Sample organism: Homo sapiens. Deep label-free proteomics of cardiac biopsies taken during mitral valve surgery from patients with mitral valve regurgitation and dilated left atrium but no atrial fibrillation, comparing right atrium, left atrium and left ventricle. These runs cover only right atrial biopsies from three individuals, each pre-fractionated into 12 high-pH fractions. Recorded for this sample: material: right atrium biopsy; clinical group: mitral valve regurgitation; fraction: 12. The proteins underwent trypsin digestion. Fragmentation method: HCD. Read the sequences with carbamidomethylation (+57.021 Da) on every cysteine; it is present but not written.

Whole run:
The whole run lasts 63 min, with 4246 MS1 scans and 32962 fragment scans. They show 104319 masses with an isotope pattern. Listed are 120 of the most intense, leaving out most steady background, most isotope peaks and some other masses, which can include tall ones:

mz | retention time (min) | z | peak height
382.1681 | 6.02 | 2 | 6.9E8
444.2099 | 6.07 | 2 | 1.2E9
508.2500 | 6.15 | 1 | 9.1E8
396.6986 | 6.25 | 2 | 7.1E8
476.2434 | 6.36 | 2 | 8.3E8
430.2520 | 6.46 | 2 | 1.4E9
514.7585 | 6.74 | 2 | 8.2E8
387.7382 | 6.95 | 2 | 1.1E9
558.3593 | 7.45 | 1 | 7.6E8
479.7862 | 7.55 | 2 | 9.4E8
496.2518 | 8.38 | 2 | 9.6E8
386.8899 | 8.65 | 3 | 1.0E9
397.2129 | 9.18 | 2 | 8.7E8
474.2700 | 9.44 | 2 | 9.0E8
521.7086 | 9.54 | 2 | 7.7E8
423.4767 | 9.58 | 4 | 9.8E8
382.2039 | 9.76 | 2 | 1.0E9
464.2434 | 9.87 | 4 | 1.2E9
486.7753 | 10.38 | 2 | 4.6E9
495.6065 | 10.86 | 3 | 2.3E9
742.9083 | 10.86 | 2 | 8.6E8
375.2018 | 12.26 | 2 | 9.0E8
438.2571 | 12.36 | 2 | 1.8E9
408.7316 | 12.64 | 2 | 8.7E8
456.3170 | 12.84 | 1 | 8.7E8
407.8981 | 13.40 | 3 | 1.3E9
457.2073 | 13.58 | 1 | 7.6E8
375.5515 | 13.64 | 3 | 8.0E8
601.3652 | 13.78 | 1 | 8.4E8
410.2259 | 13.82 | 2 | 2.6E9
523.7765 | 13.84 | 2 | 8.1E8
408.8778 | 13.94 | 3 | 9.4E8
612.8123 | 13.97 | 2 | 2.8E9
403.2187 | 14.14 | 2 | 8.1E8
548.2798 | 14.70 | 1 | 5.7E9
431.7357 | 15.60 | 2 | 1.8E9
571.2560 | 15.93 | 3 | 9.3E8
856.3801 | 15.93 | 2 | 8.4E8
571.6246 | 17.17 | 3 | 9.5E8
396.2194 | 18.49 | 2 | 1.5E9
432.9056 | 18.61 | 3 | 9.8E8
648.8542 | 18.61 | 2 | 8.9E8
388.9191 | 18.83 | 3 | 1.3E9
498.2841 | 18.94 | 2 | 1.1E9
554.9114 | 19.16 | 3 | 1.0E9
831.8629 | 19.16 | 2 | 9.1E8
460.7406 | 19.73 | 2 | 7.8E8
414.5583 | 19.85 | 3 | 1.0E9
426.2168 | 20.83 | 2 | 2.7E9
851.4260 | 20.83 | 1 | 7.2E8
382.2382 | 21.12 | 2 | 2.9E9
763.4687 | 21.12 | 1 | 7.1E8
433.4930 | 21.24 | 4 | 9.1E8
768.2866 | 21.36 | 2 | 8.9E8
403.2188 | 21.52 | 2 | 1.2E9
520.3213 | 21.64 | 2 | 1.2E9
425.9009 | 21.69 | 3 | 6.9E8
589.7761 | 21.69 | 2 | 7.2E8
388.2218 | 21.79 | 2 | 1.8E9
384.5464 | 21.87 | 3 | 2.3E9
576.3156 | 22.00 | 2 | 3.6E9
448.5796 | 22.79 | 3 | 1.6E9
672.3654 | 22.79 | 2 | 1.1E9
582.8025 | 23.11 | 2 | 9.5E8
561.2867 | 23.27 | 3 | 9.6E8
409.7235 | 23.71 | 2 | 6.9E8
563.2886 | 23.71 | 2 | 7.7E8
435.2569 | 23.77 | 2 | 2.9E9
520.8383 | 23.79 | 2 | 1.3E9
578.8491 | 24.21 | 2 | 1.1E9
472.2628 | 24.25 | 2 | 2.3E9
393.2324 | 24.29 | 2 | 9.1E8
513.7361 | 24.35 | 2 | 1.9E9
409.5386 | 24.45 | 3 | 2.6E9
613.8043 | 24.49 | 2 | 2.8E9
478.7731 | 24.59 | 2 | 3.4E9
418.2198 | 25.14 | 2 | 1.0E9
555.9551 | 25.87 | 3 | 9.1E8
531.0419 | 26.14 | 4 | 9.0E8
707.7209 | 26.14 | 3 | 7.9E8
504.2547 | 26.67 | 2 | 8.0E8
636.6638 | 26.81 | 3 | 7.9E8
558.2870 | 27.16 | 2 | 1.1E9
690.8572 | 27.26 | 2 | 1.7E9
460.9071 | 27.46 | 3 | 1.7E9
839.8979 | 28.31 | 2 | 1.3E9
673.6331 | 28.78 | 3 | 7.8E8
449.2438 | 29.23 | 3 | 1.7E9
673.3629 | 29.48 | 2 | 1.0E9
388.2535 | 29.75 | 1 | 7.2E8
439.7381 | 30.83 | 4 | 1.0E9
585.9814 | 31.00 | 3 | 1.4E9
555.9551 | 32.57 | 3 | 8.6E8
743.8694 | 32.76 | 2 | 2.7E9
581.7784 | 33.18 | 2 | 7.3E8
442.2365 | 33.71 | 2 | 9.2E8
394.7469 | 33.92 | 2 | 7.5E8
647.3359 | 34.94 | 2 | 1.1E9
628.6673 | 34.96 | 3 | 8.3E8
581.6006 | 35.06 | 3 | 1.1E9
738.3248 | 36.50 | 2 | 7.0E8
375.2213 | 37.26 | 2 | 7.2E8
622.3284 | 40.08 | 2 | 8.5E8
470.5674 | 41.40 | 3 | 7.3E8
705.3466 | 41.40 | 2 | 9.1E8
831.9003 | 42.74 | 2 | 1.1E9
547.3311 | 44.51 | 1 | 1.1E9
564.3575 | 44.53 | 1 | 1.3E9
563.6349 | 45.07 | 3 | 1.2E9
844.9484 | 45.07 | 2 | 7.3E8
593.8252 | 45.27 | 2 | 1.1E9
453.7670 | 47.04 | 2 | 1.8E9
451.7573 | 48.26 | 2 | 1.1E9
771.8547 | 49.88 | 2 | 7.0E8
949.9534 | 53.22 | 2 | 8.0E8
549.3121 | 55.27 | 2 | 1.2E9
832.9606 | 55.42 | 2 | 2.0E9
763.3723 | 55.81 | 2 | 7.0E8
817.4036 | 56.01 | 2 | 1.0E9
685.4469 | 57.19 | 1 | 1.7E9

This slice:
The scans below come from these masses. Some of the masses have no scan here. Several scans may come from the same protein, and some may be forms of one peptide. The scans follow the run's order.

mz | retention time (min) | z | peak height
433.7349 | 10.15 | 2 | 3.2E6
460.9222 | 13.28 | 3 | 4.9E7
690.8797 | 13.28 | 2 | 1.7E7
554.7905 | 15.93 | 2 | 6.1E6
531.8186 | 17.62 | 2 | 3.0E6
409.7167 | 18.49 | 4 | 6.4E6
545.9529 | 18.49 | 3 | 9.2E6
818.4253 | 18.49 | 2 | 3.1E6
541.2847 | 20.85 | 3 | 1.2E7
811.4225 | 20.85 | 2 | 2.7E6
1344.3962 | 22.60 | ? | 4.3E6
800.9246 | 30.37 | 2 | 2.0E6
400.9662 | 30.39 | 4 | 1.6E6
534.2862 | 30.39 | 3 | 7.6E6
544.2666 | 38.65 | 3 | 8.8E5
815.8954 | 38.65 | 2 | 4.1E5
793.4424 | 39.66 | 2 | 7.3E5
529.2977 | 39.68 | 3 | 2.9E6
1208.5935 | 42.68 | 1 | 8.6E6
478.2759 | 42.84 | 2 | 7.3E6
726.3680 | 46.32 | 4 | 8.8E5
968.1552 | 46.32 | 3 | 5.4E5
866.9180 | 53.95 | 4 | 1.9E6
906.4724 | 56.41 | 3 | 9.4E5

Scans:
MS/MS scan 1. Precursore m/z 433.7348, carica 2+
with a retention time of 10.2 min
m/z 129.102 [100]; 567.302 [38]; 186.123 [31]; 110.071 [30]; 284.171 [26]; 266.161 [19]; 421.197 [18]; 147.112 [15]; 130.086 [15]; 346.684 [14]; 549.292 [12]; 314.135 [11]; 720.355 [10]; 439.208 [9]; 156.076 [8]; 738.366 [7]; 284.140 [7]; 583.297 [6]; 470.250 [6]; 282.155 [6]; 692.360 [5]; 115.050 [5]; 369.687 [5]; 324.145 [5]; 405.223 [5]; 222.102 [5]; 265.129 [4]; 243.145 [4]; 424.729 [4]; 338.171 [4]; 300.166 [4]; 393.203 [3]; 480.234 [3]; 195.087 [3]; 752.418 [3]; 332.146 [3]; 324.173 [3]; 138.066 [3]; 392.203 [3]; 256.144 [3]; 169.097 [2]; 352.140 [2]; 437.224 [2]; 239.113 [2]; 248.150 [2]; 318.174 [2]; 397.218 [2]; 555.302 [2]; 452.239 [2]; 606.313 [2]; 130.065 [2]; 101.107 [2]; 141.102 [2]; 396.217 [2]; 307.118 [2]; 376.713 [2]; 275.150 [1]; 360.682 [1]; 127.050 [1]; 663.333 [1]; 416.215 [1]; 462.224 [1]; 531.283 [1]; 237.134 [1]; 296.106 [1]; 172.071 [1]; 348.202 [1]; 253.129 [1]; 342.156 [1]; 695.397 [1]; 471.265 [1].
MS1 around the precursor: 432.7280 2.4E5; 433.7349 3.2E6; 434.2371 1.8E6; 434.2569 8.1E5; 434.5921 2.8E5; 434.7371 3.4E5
Peak labels: no ion series assigned
Putative peptide: unidentified

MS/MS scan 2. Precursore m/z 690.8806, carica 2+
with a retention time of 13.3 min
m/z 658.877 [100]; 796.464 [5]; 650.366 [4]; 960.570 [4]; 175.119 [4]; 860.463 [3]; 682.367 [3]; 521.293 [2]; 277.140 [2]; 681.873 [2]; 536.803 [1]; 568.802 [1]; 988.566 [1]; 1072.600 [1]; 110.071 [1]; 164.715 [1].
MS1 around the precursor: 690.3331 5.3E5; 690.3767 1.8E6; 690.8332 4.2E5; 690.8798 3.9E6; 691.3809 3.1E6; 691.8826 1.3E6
Peak labels: y(1) (175.12), y(8) (860.46), b(4) (521.29), b(9) (988.57), y(8)-CH4SO (796.46), y(10)-NH3++ (568.80), a(9) (960.57), parent-CH4SO++ (658.88), parent-H2O++ (681.87), parent-NH3++ (682.37), imm(H) (110.07)
Putative peptide: VQHRPSGLIM(+15.99)AR
P(correct): 90%
Source protein: Dual specificity mitogen-activated protein kinase kinase 2 (MAP2K2, P36507)

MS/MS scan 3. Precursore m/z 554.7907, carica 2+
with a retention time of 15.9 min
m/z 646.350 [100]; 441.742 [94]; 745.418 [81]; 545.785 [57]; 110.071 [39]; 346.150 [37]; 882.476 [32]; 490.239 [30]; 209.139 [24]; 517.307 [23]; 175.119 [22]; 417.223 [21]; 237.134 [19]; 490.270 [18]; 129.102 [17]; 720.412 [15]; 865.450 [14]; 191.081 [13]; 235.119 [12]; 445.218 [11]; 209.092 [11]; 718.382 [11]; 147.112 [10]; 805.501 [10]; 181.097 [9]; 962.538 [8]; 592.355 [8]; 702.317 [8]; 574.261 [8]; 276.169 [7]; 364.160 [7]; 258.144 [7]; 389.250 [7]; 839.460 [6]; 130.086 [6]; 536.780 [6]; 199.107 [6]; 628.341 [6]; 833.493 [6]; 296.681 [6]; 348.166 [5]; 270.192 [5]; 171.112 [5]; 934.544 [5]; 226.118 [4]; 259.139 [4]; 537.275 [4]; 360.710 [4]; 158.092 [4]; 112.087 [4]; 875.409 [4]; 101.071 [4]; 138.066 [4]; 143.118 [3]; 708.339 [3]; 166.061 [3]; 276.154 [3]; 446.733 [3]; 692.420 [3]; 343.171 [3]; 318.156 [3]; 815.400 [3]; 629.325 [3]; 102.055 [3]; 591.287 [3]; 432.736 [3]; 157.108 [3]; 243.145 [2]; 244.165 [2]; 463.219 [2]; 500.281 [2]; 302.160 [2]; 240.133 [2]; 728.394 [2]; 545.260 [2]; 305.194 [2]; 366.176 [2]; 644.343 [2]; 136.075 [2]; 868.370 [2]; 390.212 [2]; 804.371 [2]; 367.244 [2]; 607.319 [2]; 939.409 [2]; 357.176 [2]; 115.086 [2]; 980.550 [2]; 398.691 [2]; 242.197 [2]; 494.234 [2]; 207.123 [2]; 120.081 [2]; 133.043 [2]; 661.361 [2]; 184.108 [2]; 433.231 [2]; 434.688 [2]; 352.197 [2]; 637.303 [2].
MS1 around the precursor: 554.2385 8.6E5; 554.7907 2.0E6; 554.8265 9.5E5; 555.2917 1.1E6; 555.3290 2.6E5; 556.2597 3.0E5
Peak labels: y(1) (175.12), y(2) (276.17), y(3) (389.25), y(4) (517.31), y(5) (646.35), y(6) (745.42), y(7) (882.48), y(7)++ (441.74), y(8)++ (490.27), b(3) (364.16), y(1)-H2O (157.11), y(1)-NH3 (158.09), y(2)-NH3 (259.14), y(4)-NH3 (500.28), y(5)-H2O (628.34), y(5)-NH3 (629.33), y(6)-NH3 (728.39), y(7)-NH3 (865.45), y(7)-H2O++ (432.74), y(7)-NH3++ (433.23), b(2)-H2O (209.09), b(3)-H2O (346.15), b(4)-H2O (445.22), b(5)-H2O (574.26), b(6)-H2O (702.32), b(7)-H2O (815.40), a(1) (102.06), a(2) (199.11), parent-H2O++ (545.79), int PH-CO (207.12), int HV-CO (209.14), int PH (235.12), int HV (237.13), int HVE-H2O (348.17), int VEQ (357.18), int HVE (366.18), int HVEQ (494.23), int PHVEQ (591.29), imm(Q) (101.07), imm(H) (110.07), imm(R-NH3) (112.09)
Putative peptide: EPHVEQITR
P(correct): 99%
Source protein: Peroxynitrite isomerase THAP4 (THAP4, Q8WY91)
Another precursor seems to contribute: RLPPQQIEK (2+, m/z 554.83): y(1) (147.11), b(2) (270.19), y(2) (276.15), b(3) (367.24), b(5) (592.36), b(6) (720.41), b(7) (833.49), y(7) (839.46), b(8) (962.54)

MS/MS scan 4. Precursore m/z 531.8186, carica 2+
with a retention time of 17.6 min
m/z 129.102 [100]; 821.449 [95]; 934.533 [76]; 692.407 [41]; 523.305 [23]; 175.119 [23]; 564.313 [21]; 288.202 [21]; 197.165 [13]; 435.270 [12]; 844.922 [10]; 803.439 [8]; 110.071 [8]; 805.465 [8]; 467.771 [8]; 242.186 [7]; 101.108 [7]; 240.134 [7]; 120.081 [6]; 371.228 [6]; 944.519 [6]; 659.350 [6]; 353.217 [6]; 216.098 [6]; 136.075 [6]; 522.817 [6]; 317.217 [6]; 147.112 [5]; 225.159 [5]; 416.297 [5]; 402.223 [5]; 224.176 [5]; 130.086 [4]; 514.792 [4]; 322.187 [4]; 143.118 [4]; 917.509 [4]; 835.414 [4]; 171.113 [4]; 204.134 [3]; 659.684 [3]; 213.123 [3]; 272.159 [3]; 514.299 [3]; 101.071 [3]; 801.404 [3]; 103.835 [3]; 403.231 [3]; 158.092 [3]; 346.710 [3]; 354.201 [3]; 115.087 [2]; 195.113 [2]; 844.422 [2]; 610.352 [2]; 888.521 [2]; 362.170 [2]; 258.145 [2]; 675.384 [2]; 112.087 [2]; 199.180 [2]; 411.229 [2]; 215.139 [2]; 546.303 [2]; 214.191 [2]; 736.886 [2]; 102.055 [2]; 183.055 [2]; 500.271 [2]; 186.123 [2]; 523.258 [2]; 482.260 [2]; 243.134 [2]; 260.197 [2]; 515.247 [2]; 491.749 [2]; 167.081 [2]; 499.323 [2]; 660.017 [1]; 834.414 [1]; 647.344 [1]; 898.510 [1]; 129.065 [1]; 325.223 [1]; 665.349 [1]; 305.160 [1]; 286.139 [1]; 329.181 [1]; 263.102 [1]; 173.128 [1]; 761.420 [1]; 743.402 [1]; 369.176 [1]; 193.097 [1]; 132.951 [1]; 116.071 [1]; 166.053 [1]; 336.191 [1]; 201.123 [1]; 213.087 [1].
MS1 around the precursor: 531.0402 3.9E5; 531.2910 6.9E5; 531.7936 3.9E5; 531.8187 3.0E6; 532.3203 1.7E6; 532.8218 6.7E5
Peak labels: y(1) (175.12), y(2) (322.19), y(3) (435.27), y(4) (564.31), y(5) (692.41), y(5)++ (346.71), y(6) (821.45), y(6)++ (411.23), y(7) (934.53), y(7)++ (467.77), b(2) (242.19), b(3) (371.23), b(4) (499.32), b(7) (888.52), y(1)-NH3 (158.09), y(2)-NH3 (305.16), y(4)-H2O (546.30), y(5)-NH3 (675.38), y(6)-H2O (803.44), y(6)-H2O++ (402.22), y(7)-NH3 (917.51), b(2)-H2O (224.18), b(2)-NH3 (225.16), b(3)-H2O (353.22), b(3)-NH3 (354.20), b(5)-H2O (610.35), a(1) (101.11), a(2) (214.19), parent-H2O++ (522.82), parent-NH3++ (523.31), int LE-CO (215.14), int EK-H2O (240.13), int LE (243.13), int EK (258.15), int LEKE (500.27), imm(E) (102.06), imm(R-NH3) (112.09), imm(F) (120.08)
Putative peptide: KLEKELFR
P(correct): 99%
Source protein: Secernin-3 (SCRN3, Q0VDG4)

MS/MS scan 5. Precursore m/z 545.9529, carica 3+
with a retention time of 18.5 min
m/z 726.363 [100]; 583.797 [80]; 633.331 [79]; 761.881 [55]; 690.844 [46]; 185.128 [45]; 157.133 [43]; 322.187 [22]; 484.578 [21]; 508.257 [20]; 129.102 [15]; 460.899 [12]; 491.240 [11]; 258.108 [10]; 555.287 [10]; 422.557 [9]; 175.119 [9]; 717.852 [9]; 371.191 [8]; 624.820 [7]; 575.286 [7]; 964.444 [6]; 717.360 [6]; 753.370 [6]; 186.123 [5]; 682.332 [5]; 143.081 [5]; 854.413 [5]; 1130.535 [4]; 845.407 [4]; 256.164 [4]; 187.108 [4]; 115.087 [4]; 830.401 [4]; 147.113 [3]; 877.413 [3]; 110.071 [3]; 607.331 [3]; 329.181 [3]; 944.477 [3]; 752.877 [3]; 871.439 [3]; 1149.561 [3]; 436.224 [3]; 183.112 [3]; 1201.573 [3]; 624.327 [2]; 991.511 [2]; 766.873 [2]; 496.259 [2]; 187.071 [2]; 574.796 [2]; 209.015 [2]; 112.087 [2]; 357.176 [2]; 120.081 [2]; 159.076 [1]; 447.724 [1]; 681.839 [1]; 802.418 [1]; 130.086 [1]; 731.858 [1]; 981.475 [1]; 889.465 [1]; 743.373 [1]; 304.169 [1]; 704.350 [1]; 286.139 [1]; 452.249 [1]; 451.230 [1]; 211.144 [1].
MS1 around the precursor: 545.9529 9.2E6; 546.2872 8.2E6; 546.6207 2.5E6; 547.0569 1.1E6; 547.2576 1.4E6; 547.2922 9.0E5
Peak labels: y(1) (175.12), y(2) (322.19), y(3) (451.23), y(4) (607.33), y(4)++ (304.17), y(7)++ (447.72), y(8) (981.48), y(8)++ (491.24), y(9)++ (555.29), y(10)++ (583.80), y(11)++ (633.33), y(12)++ (690.84), y(12)+++ (460.90), y(13)++ (726.36), y(13)+++ (484.58), y(14)++ (761.88), y(14)+++ (508.26), b(2) (185.13), b(3) (256.16), b(4) (371.19), y(7)-NH3 (877.41), y(8)-NH3 (964.44), y(10)-NH3 (1149.56), y(10)-H2O++ (574.80), y(10)-NH3++ (575.29), y(11)-H2O++ (624.33), y(11)-NH3++ (624.82), y(12)-H2O++ (681.84), y(12)-NH3++ (682.33), y(13)-H2O++ (717.36), y(13)-NH3++ (717.85), y(14)-H2O++ (752.88), y(14)-NH3++ (753.37), b(5)-H2O (452.25), a(2) (157.13), int AA-CO (115.09), int AA (143.08), int GT (159.08), int GK (186.12), int AD (187.07), int AAD (258.11), int ADV (286.14), int AADV (357.18), imm(R-NH3) (112.09), imm(F) (120.08)
Putative peptide: LAADVGKSGTEREFR
P(correct): 99%
Source protein: ADP/ATP translocase 3 (SLC25A6, P12236)

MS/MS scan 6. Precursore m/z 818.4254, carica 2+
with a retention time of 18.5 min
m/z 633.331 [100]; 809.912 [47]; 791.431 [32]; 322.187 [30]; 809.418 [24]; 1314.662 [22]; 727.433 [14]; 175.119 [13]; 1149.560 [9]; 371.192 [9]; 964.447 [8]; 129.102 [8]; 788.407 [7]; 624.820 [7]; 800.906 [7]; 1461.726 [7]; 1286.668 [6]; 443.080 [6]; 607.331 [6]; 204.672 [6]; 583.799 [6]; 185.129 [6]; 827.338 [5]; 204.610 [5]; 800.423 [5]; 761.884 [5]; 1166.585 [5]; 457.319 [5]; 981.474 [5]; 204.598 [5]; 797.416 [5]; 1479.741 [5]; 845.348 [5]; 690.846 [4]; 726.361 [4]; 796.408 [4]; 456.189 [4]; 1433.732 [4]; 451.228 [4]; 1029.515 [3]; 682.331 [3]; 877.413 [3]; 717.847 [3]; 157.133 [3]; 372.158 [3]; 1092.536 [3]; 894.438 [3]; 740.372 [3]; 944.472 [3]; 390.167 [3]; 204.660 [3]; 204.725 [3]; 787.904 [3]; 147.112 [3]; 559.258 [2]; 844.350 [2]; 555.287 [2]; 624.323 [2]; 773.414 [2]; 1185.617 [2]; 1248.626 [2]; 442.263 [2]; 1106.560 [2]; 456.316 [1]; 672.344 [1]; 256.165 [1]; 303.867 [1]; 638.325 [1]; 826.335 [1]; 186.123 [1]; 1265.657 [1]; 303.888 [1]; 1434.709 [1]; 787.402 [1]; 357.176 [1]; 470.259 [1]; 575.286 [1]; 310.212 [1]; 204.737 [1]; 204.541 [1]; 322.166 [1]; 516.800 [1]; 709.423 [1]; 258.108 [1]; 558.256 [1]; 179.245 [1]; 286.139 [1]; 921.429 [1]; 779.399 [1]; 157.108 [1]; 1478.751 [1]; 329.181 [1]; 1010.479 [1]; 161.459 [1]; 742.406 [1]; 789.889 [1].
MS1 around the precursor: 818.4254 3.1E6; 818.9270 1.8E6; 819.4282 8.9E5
The same neutral mass as scan 5, in a different charge state and at about the same time. The peaks in common include that scan's y(4), y(8), y(9)++, y(10)++, y(11)++, y(12)++, y(13)++ and y(14)++.
Peak labels: y(1) (175.12), y(2) (322.19), y(3) (451.23), y(4) (607.33), y(7) (894.44), y(8) (981.47), y(9)++ (555.29), y(10) (1166.59), y(10)++ (583.80), y(11) (1265.66), y(11)++ (633.33), y(12)++ (690.85), y(13)++ (726.36), y(14)++ (761.88), b(2) (185.13), b(3) (256.17), b(4) (371.19), b(5) (470.26), b(8) (742.41), b(11) (1029.52), b(12) (1185.62), b(13) (1314.66), b(14) (1461.73), y(1)-H2O (157.11), y(7)-NH3 (877.41), y(8)-NH3 (964.45), y(9)-NH3 (1092.54), y(10)-NH3 (1149.56), y(10)-NH3++ (575.29), y(11)-NH3 (1248.63), y(11)-H2O++ (624.32), y(11)-NH3++ (624.82), y(12)-NH3++ (682.33), y(13)-NH3++ (717.85), a(2) (157.13), a(5) (442.26), a(13) (1286.67), a(14) (1433.73), parent-H2O++ (809.42), parent-NH3++ (809.91), int GK (186.12), int AAD (258.11), int ADV (286.14), int AADV (357.18)
Putative peptide: LAADVGKSGTEREFR
P(correct): 99%
Source protein: ADP/ATP translocase 3 (SLC25A6, P12236)

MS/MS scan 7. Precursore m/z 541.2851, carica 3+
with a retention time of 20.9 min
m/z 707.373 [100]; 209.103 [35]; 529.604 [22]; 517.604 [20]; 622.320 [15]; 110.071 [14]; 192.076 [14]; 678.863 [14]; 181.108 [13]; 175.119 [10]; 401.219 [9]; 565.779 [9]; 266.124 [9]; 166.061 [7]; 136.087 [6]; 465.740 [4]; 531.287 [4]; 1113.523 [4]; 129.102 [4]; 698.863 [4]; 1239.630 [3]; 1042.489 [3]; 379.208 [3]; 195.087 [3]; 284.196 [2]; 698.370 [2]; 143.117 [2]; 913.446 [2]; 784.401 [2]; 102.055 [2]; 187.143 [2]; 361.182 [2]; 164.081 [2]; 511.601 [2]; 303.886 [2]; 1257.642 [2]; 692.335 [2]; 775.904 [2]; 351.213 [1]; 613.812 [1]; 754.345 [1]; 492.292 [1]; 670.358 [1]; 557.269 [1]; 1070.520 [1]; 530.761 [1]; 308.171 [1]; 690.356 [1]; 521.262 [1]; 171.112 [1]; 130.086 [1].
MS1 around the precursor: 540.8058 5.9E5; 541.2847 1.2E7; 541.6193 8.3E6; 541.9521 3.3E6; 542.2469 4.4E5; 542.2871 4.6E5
Peak labels: y(1) (175.12), y(3) (361.18), y(5) (531.29), y(7)++ (401.22), y(8)++ (465.74), y(10)++ (565.78), y(11)++ (622.32), y(12)++ (678.86), y(13)++ (707.37), y(14)++ (775.90), y(14)+++ (517.60), b(2) (209.10), b(3) (266.12), b(4) (379.21), b(5) (492.29), y(6)-NH3 (670.36), y(7)-NH3 (784.40), y(8)-NH3 (913.45), y(9)-NH3 (1042.49), y(10)-NH3 (1113.52), y(10)-NH3++ (557.27), y(11)-NH3++ (613.81), y(13)-H2O++ (698.37), y(13)-NH3++ (698.86), a(2) (181.11), a(4) (351.21), int GL-CO (143.12), int GL (171.11), int HG (195.09), int GLL (284.20), int HGL (308.17), imm(E) (102.06), imm(H) (110.07)
Putative peptide: AHGLLAEENRGLGER
P(correct): 99%
Source protein: Nuclear mitotic apparatus protein 1 (NUMA1, Q14980)

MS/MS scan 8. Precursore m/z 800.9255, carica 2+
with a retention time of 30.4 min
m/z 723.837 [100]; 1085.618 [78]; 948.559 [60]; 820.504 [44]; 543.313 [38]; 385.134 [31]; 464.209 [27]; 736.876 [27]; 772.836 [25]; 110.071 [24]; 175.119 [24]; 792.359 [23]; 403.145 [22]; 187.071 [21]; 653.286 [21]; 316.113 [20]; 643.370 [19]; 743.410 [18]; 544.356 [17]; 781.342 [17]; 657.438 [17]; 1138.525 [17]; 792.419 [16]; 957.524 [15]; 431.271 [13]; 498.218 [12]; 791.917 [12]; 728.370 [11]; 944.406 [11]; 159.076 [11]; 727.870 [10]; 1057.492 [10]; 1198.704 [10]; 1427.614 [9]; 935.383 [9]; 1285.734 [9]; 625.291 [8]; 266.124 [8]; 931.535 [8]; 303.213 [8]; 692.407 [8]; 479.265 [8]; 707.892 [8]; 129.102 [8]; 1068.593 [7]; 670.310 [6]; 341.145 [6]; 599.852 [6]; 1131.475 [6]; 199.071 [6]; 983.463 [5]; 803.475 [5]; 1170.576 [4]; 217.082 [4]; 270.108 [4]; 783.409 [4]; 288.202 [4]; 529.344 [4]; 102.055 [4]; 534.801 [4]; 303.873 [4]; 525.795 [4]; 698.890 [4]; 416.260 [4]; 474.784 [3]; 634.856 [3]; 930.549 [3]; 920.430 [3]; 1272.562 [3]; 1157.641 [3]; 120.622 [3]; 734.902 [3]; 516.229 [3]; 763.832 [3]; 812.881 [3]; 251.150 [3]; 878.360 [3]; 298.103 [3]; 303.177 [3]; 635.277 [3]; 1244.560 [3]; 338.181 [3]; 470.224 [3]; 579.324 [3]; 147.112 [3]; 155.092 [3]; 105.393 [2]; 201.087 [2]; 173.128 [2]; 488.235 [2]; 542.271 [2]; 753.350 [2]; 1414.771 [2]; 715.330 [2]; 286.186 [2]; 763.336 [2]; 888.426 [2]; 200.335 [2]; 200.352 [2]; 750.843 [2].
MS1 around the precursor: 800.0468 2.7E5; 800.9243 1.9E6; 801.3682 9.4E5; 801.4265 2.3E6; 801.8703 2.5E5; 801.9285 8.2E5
Peak labels: y(1) (147.11), y(2) (303.21), y(3) (431.27), y(4) (544.36), y(5) (657.44), y(6) (820.50), y(7) (948.56), y(7)++ (474.78), y(8) (1085.62), y(8)++ (543.31), y(9) (1198.70), y(9)++ (599.85), y(10) (1285.73), y(10)++ (643.37), y(11) (1414.77), y(11)++ (707.89), y(12)++ (743.41), b(2) (187.07), b(3) (316.11), b(4) (403.15), b(5) (516.23), b(6) (653.29), b(7) (781.34), b(8) (944.41), b(9) (1057.49), b(10) (1170.58), b(12)++ (727.87), y(1)-H2O (129.10), y(2)-NH3 (286.19), y(6)-NH3 (803.48), y(7)-NH3 (931.54), y(8)-NH3 (1068.59), y(8)-NH3++ (534.80), y(10)-NH3++ (634.86), y(11)-H2O++ (698.89), y(12)-NH3++ (734.90), b(3)-H2O (298.10), b(4)-H2O (385.13), b(5)-H2O (498.22), b(6)-H2O (635.28), b(7)-H2O (763.34), a(2) (159.08), a(5) (488.24), a(6) (625.29), a(7) (753.35), parent-H2O++ (791.92), int ES-H2O (199.07), int AE (201.09), int ES (217.08), int IH (251.15), int HQ (266.12), int SIH (338.18), int IHQY (542.27), imm(E) (102.06), imm(H) (110.07), b(12)++ 13C (728.37), parent-H2O++ 13C (792.42)
Putative peptide: DAESIHQYLLQRK
P(correct): 99%
Source protein: Puromycin-sensitive aminopeptidase (NPEPPS, P55786)

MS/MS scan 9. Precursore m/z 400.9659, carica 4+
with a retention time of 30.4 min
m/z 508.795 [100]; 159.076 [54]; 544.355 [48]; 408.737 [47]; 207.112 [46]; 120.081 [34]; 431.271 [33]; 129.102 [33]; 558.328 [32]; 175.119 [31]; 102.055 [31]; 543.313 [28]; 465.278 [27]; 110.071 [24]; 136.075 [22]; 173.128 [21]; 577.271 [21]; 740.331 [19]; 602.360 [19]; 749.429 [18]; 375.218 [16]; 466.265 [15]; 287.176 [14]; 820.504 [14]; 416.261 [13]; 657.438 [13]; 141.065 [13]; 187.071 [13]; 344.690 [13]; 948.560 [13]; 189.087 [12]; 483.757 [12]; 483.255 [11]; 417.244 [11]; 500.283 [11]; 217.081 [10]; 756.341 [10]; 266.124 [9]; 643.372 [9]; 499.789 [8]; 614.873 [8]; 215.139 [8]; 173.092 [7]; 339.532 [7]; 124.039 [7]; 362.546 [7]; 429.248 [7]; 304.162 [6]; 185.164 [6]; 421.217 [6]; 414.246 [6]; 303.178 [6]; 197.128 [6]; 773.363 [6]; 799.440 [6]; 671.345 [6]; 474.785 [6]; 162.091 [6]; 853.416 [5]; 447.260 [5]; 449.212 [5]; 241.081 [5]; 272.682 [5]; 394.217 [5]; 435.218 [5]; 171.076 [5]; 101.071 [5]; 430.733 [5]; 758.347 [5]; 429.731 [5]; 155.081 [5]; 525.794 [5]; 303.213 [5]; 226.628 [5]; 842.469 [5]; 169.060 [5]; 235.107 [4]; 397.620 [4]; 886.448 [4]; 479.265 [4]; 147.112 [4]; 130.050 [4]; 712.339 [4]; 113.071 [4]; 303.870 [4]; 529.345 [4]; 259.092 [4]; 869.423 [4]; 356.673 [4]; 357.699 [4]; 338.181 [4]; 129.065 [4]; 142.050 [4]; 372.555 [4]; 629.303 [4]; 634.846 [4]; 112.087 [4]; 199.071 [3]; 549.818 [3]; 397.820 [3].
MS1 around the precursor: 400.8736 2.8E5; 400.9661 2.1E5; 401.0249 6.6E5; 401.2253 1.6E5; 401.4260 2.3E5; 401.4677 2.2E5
Same neutral mass as scan 8, at another charge and at about the same time. Recurring here: that scan's y(3), y(4), y(5), y(6), y(7), y(7)++, y(8)++ and y(10)++.
Peak labels: y(1) (147.11), y(2) (303.21), y(3) (431.27), y(4) (544.36), y(4)++ (272.68), y(5) (657.44), y(6) (820.50), y(7) (948.56), y(7)++ (474.79), y(8)++ (543.31), y(8)+++ (362.55), y(10)++ (643.37), y(10)+++ (429.25), b(2) (187.07), y(1)-H2O (129.10), y(3)-NH3 (414.25), b(2)-H2O (169.06), a(2) (159.08), int SIH (338.18), imm(Q) (101.07), imm(E) (102.06), imm(H) (110.07), imm(R-NH3) (112.09), imm(Y) (136.08)
Putative peptide: DAESIHQYLLQRK
P(correct): 99%
Source protein: Puromycin-sensitive aminopeptidase (NPEPPS, P55786)

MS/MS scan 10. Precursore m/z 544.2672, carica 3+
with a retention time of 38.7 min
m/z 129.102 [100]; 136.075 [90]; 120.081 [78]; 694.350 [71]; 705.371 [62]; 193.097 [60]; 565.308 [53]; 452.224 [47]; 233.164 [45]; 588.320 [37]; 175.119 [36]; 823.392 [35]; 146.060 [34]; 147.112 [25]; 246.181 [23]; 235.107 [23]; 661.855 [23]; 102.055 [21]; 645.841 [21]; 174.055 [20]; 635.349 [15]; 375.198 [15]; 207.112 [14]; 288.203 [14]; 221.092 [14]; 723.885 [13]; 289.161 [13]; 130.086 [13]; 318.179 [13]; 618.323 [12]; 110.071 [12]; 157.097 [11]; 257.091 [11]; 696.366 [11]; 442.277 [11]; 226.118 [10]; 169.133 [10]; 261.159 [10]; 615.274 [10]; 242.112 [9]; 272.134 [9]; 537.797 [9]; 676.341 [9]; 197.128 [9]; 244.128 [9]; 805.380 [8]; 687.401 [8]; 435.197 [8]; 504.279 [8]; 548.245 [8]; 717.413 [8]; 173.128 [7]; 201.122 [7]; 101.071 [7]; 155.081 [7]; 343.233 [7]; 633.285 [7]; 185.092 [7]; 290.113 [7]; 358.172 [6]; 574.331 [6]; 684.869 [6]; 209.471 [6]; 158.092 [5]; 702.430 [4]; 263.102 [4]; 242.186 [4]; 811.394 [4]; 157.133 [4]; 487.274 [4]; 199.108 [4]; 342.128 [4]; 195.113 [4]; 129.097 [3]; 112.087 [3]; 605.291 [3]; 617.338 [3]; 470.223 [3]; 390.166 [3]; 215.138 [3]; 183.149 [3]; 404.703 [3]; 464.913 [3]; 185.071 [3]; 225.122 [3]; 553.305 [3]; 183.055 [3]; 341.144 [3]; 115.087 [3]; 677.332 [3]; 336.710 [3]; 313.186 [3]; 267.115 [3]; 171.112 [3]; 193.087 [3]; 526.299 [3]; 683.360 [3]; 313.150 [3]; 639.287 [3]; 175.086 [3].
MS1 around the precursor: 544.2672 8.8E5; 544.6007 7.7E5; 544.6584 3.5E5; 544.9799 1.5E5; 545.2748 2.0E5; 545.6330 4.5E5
Peak labels: y(1) (175.12), y(2) (289.16), y(3) (452.22), y(4) (565.31), y(5) (694.35), y(6) (823.39), b(2) (261.16), b(4) (504.28), b(5) (618.32), b(6)++ (404.70), y(1)-NH3 (158.09), y(2)-NH3 (272.13), y(3)-NH3 (435.20), y(5)-H2O (676.34), y(6)-H2O (805.38), b(4)-NH3++ (244.13), a(2) (233.16), int KDN (358.17), int KDNW(+3.99) (548.25), imm(E) (102.06), imm(R-NH3) (112.09), imm(F) (120.08), imm(Y) (136.08)
Putative peptide: FIKDNW(+3.99)EELYNR
P(correct): 90%
Source protein: Puromycin-sensitive aminopeptidase (NPEPPS, P55786)

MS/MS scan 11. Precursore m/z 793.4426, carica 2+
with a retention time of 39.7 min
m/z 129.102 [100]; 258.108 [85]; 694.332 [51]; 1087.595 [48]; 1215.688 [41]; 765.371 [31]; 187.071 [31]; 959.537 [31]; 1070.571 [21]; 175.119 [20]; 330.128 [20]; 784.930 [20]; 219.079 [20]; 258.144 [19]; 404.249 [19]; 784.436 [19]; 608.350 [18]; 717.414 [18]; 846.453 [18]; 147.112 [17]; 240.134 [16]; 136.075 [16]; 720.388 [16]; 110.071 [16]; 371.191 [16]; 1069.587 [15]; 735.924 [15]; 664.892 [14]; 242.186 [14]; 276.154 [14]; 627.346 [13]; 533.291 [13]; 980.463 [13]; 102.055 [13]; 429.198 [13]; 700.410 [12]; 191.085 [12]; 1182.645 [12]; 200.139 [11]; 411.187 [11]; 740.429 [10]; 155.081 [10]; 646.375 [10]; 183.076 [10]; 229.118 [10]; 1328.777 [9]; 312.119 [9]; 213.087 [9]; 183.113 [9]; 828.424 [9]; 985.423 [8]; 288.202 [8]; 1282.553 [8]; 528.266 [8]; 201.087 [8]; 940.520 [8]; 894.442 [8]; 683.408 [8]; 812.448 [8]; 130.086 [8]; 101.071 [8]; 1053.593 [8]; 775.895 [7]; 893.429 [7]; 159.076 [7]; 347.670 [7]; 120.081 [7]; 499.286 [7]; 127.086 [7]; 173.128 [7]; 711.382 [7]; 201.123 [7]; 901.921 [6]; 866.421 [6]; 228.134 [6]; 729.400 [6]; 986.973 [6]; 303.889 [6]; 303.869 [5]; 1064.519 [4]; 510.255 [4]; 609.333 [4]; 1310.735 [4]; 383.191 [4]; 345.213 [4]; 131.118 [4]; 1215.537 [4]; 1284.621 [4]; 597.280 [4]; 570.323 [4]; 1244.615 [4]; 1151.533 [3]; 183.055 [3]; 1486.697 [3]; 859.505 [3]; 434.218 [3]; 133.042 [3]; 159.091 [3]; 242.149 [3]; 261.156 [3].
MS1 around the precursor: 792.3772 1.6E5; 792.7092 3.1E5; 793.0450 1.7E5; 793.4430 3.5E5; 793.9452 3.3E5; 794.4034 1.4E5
Peak labels: y(1) (147.11), y(2) (276.15), y(3) (404.25), y(4) (533.29), y(5) (646.38), y(6) (717.41), y(7) (846.45), y(8) (959.54), y(9) (1087.60), y(10) (1215.69), y(10)++ (608.35), y(11) (1328.78), y(11)++ (664.89), y(12)++ (700.41), y(13)++ (735.92), b(2) (187.07), b(3) (258.11), b(4) (371.19), b(5) (499.29), b(6) (627.35), b(7) (740.43), b(10) (1053.59), b(12) (1310.74), b(13)++ (720.39), y(1)-H2O (129.10), y(1)-NH3 (130.09), y(2)-H2O (258.14), y(9)-H2O (1069.59), y(9)-NH3 (1070.57), b(6)-H2O (609.33), b(13)-H2O++ (711.38), a(2) (159.08), parent-H2O++ (784.44), parent-NH3++ (784.93), int EA-H2O (183.08), int EA (201.09), int QL (242.15), int LK (242.19), imm(Q) (101.07), imm(E) (102.06)
Putative peptide: DAALKQLEALEKEK
P(correct): 99%
Source protein: Nuclear mitotic apparatus protein 1 (NUMA1, Q14980)

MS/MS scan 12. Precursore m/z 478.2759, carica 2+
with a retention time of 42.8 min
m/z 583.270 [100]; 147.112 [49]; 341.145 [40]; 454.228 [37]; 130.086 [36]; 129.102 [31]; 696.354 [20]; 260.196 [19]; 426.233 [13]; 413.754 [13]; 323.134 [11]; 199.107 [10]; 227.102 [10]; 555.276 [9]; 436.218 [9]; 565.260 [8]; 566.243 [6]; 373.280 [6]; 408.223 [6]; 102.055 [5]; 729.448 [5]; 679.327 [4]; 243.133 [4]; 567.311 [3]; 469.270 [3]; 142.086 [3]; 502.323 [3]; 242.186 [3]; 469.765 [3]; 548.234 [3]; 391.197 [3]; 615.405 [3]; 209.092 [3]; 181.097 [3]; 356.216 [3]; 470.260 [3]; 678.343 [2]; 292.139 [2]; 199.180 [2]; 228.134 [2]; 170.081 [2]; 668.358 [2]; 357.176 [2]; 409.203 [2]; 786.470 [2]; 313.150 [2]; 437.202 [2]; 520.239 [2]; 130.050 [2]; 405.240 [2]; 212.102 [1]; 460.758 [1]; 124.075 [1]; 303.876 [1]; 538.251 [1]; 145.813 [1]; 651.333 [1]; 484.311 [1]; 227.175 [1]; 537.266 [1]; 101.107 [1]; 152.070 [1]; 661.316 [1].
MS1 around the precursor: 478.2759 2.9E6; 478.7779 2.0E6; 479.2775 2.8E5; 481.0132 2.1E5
Peak labels: y(1) (147.11), y(2) (260.20), y(4) (502.32), y(5) (615.41), y(6) (729.45), y(7)++ (413.75), b(2) (227.10), b(3) (341.15), b(4) (454.23), b(5) (567.31), b(6) (696.35), y(1)-H2O (129.10), y(1)-NH3 (130.09), y(2)-H2O (242.19), y(4)-H2O (484.31), y(7)-NH3++ (405.24), b(2)-H2O (209.09), b(3)-H2O (323.13), b(4)-H2O (436.22), b(4)-NH3 (437.20), b(6)-H2O (678.34), b(6)-NH3 (679.33), a(1) (102.06), a(2) (199.11), a(3) (313.15), a(4) (426.23), a(6) (668.36), parent-H2O++ (469.27), parent-NH3++ (469.77), int LI-CO (199.18), int PN (212.10), int LI (227.18), int NL (228.13), int IE (243.13), int LIE (356.22), int NLIE (470.26), imm(K) (101.11)
Putative peptide: EPNLIELK
P(correct): 40%
Other candidates: EPLNIELK - 30%
The peaks leave doubt about the order of one residue pair.

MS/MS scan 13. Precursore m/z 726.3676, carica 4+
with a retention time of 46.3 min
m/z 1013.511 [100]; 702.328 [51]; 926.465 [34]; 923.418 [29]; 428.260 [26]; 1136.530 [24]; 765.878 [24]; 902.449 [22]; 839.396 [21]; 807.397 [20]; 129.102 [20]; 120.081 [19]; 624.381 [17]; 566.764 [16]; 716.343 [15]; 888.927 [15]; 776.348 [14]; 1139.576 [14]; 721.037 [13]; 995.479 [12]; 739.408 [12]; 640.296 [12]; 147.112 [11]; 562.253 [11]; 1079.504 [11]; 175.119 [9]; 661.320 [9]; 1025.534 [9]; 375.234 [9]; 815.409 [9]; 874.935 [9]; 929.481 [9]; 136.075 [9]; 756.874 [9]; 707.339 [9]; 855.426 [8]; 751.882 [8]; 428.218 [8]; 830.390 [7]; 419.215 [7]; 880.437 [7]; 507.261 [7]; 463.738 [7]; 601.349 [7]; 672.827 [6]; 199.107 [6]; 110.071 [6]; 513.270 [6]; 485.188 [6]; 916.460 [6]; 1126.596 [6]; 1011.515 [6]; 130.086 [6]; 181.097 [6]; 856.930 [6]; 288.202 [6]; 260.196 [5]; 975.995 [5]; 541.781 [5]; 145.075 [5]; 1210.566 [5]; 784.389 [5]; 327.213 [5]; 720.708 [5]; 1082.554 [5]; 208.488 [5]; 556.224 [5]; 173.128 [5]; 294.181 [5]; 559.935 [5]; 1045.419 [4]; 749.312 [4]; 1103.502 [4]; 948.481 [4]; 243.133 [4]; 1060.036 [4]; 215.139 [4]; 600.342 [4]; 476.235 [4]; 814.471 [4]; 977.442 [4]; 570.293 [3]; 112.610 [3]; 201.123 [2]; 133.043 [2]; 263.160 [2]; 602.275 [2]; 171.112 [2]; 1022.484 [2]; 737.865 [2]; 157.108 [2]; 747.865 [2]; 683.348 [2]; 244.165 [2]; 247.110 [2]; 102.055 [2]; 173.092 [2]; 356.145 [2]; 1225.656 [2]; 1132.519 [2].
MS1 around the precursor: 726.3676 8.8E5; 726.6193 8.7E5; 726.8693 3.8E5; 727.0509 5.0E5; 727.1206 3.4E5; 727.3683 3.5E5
Peak labels: y(1) (147.11), y(4) (476.24), y(6) (702.33), y(7) (815.41), y(8) (916.46), y(9) (1013.51), y(9)++ (507.26), y(10) (1126.60), y(11) (1225.66), b(3) (327.21), b(4) (428.26), b(5)++ (263.16), b(6) (624.38), b(7) (739.41), b(8) (929.48), b(12)++ (672.83), b(13)++ (716.34), b(14)++ (765.88), b(15)++ (839.40), b(15)+++ (559.94), b(16)++ (888.93), y(1)-H2O (129.10), y(1)-NH3 (130.09), y(2)-NH3 (201.12), b(2)-NH3++ (120.08), b(13)-H2O++ (707.34), b(14)-H2O++ (756.87), b(15)-H2O++ (830.39), int VA (171.11), int AT (173.09), int TP-H2O (181.10), int TP (199.11), int TI (215.14), int VM(+15.99) (247.11), int PEE (356.15), int PEEE (485.19), int PEEEA (556.22), imm(E) (102.06)
Putative peptide: RVATPVDW(+3.99)KDGDSVM(+15.99)VLPTIPEEEAK
P(correct): 90%
Source protein: Peroxiredoxin-6 (PRDX6, P30041)

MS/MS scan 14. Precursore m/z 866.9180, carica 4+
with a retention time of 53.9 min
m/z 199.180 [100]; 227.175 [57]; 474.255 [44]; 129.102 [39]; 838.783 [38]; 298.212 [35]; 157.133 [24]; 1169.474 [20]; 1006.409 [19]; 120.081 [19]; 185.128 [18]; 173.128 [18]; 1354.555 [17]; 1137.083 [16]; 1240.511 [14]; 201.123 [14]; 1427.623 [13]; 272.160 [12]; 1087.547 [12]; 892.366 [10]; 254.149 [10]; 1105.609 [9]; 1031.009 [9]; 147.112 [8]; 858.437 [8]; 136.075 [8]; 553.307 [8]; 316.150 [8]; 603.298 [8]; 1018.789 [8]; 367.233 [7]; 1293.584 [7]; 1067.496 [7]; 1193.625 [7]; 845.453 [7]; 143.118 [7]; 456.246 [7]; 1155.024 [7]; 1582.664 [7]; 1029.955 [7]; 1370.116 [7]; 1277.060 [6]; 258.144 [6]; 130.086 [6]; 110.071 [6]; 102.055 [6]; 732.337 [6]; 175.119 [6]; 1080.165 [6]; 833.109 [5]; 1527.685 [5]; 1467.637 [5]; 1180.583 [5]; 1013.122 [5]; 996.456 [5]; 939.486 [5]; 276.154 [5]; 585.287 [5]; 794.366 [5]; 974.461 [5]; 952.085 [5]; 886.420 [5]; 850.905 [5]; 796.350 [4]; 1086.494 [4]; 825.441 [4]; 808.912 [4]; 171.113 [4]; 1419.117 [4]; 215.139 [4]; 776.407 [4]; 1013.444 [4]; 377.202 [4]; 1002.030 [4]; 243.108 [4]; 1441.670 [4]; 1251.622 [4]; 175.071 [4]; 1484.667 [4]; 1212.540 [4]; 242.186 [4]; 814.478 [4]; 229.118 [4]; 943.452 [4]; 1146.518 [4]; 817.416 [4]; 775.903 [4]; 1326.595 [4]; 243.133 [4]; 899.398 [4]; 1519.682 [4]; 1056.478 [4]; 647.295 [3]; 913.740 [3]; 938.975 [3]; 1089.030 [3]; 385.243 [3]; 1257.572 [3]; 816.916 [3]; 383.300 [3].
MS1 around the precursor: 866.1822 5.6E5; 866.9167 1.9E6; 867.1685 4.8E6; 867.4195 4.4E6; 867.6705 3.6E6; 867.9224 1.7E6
Peak labels: y(1) (147.11), y(2) (276.15), y(3) (377.20), y(4) (474.26), y(5) (603.30), y(6) (732.34), y(7) (892.37), y(8) (1006.41), y(9) (1169.47), y(10) (1240.51), y(11) (1354.56), y(12) (1467.64), y(13) (1582.66), y(15)++ (899.40), y(17)++ (1029.96), y(18)++ (1086.49), y(19)++ (1155.02), y(20)++ (1212.54), y(21)++ (1277.06), y(22)++ (1326.60), y(23)++ (1370.12), y(23)+++ (913.74), y(24)++ (1427.62), y(24)+++ (952.09), y(26)++ (1527.69), y(26)+++ (1018.79), y(27)+++ (1056.48), y(28)+++ (1080.17), b(2) (227.18), b(3) (298.21), b(23)+++ (858.44), y(1)-H2O (129.10), y(1)-NH3 (130.09), y(2)-H2O (258.14), y(4)-H2O (456.25), y(4)-NH3++ (229.12), y(5)-H2O (585.29), y(19)-NH3++ (1146.52), y(24)-NH3++ (1419.12), a(2) (199.18), int IA-CO (157.13), int LS-CO (173.13), int IA (185.13), int LS (201.12), int ALS-H2O (254.15), int ALS (272.16), int SID (316.15), int IALS (385.24), imm(E) (102.06), imm(H) (110.07), imm(Y) (136.08)
Putative peptide: LIALSIDSVEDHLAW(+3.99)SKDINAYNCEEPTEK
P(correct): 85%
Source protein: Peroxiredoxin-6 (PRDX6, P30041)

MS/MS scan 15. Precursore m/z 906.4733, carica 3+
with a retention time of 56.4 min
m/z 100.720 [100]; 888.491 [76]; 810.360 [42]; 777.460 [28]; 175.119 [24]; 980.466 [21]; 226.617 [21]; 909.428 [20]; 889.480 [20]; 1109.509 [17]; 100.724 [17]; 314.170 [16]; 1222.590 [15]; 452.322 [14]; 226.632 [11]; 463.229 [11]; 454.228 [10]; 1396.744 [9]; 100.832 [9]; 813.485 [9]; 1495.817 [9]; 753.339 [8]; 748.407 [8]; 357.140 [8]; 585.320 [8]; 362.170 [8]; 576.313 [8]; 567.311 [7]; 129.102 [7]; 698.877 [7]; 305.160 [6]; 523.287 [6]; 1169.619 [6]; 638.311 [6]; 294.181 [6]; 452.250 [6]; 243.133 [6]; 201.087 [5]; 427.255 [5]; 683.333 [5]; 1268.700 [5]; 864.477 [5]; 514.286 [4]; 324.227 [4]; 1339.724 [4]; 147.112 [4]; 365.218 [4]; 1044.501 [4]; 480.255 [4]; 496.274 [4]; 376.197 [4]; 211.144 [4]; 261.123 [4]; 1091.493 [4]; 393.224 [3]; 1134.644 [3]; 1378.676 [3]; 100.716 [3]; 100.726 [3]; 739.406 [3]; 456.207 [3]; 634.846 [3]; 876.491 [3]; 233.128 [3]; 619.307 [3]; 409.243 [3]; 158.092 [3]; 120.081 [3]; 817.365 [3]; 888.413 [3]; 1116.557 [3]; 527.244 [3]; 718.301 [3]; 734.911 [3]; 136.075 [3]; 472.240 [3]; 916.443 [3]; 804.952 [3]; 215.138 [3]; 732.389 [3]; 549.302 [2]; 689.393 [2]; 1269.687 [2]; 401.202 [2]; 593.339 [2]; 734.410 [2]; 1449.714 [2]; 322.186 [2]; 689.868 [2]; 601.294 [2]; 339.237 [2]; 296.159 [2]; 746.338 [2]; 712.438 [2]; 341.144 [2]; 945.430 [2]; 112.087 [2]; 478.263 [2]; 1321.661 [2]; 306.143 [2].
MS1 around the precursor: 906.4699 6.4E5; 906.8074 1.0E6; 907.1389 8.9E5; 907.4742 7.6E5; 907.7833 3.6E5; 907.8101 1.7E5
Peak labels: y(1) (147.11), y(2) (294.18), y(3) (365.22), y(4) (452.25), y(5) (523.29), y(6) (638.31), y(7) (753.34), y(8) (810.36), y(9) (909.43), y(10) (980.47), y(11) (1109.51), y(12) (1222.59), y(13) (1321.66), y(14) (1378.68), y(15) (1449.71), b(3) (339.24), b(4) (452.32), b(6) (712.44), b(7) (813.49), b(11) (1169.62), b(12)++ (634.85), b(13) (1339.72), b(14) (1396.74), b(14)++ (698.88), b(15) (1495.82), b(15)++ (748.41), b(16)++ (804.95), y(1)-H2O (129.10), y(11)-H2O (1091.49), b(11)-H2O++ (576.31), b(14)-H2O++ (689.87), b(15)-H2O++ (739.41), int IEA-H2O (296.16), int SAF (306.14), int IEA (314.17), int PLL (324.23), int PGSD (357.14), int PYT (362.17), int PGSDV (456.21), int PGSDVA (527.24), imm(F) (120.08), imm(Y) (136.08)
Putative peptide: KPLLPYTPGSDVAGVIEAVGDN(+0.98)ASAFK
P(correct): 99%
Source protein: Quinone oxidoreductase (CRYZ, Q08257)

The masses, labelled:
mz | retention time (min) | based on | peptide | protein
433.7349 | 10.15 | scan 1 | unknown | -
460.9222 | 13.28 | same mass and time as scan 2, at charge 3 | VQHRPSGLIM(+15.99)AR | MAP2K2
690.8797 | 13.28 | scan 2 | VQHRPSGLIM(+15.99)AR | MAP2K2
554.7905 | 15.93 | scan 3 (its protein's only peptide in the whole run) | EPHVEQITR | THAP4 (rests on one peptide)
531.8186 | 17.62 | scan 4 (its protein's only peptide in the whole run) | KLEKELFR | SCRN3 (rests on one peptide)
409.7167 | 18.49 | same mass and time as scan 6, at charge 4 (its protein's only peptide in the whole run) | LAADVGKSGTEREFR | SLC25A6 (rests on one peptide)
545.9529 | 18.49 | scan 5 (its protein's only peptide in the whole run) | LAADVGKSGTEREFR | SLC25A6 (rests on one peptide)
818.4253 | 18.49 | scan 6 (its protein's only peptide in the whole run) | LAADVGKSGTEREFR | SLC25A6 (rests on one peptide)
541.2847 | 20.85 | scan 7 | AHGLLAEENRGLGER | NUMA1
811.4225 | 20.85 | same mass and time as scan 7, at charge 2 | AHGLLAEENRGLGER | NUMA1
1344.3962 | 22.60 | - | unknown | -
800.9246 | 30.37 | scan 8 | DAESIHQYLLQRK | NPEPPS
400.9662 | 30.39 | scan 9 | DAESIHQYLLQRK | NPEPPS
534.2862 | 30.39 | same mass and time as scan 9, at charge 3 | DAESIHQYLLQRK | NPEPPS
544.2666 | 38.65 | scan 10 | FIKDNW(+3.99)EELYNR | NPEPPS
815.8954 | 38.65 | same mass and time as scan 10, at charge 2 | FIKDNW(+3.99)EELYNR | NPEPPS
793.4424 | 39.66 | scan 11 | DAALKQLEALEKEK | NUMA1
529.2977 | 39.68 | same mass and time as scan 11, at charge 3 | DAALKQLEALEKEK | NUMA1
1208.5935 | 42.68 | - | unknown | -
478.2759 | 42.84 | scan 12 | EPNLIELK (only a guess) | -
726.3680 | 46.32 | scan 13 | RVATPVDW(+3.99)KDGDSVM(+15.99)VLPTIPEEEAK | PRDX6
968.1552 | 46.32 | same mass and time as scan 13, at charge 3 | RVATPVDW(+3.99)KDGDSVM(+15.99)VLPTIPEEEAK | PRDX6
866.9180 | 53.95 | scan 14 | LIALSIDSVEDHLAW(+3.99)SKDINAYNCEEPTEK | PRDX6
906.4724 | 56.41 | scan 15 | KPLLPYTPGSDVAGVIEAVGDN(+0.98)ASAFK | CRYZ

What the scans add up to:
- Scans 7 and 11: 2 peptides of Nuclear mitotic apparatus protein 1 (NUMA1, Q14980). These scans cover residues 600-613 and 1443-1457 of its 2115 residues.
- Scans 8, 9 and 10: 2 peptides of Puromycin-sensitive aminopeptidase (NPEPPS, P55786). These scans cover residues 830-841 and 901-913 of its 919 residues.
- Scans 13 and 14: 2 peptides of Peroxiredoxin-6 (PRDX6, P30041). These scans cover residues 68-97 and 174-199 of its 224 residues.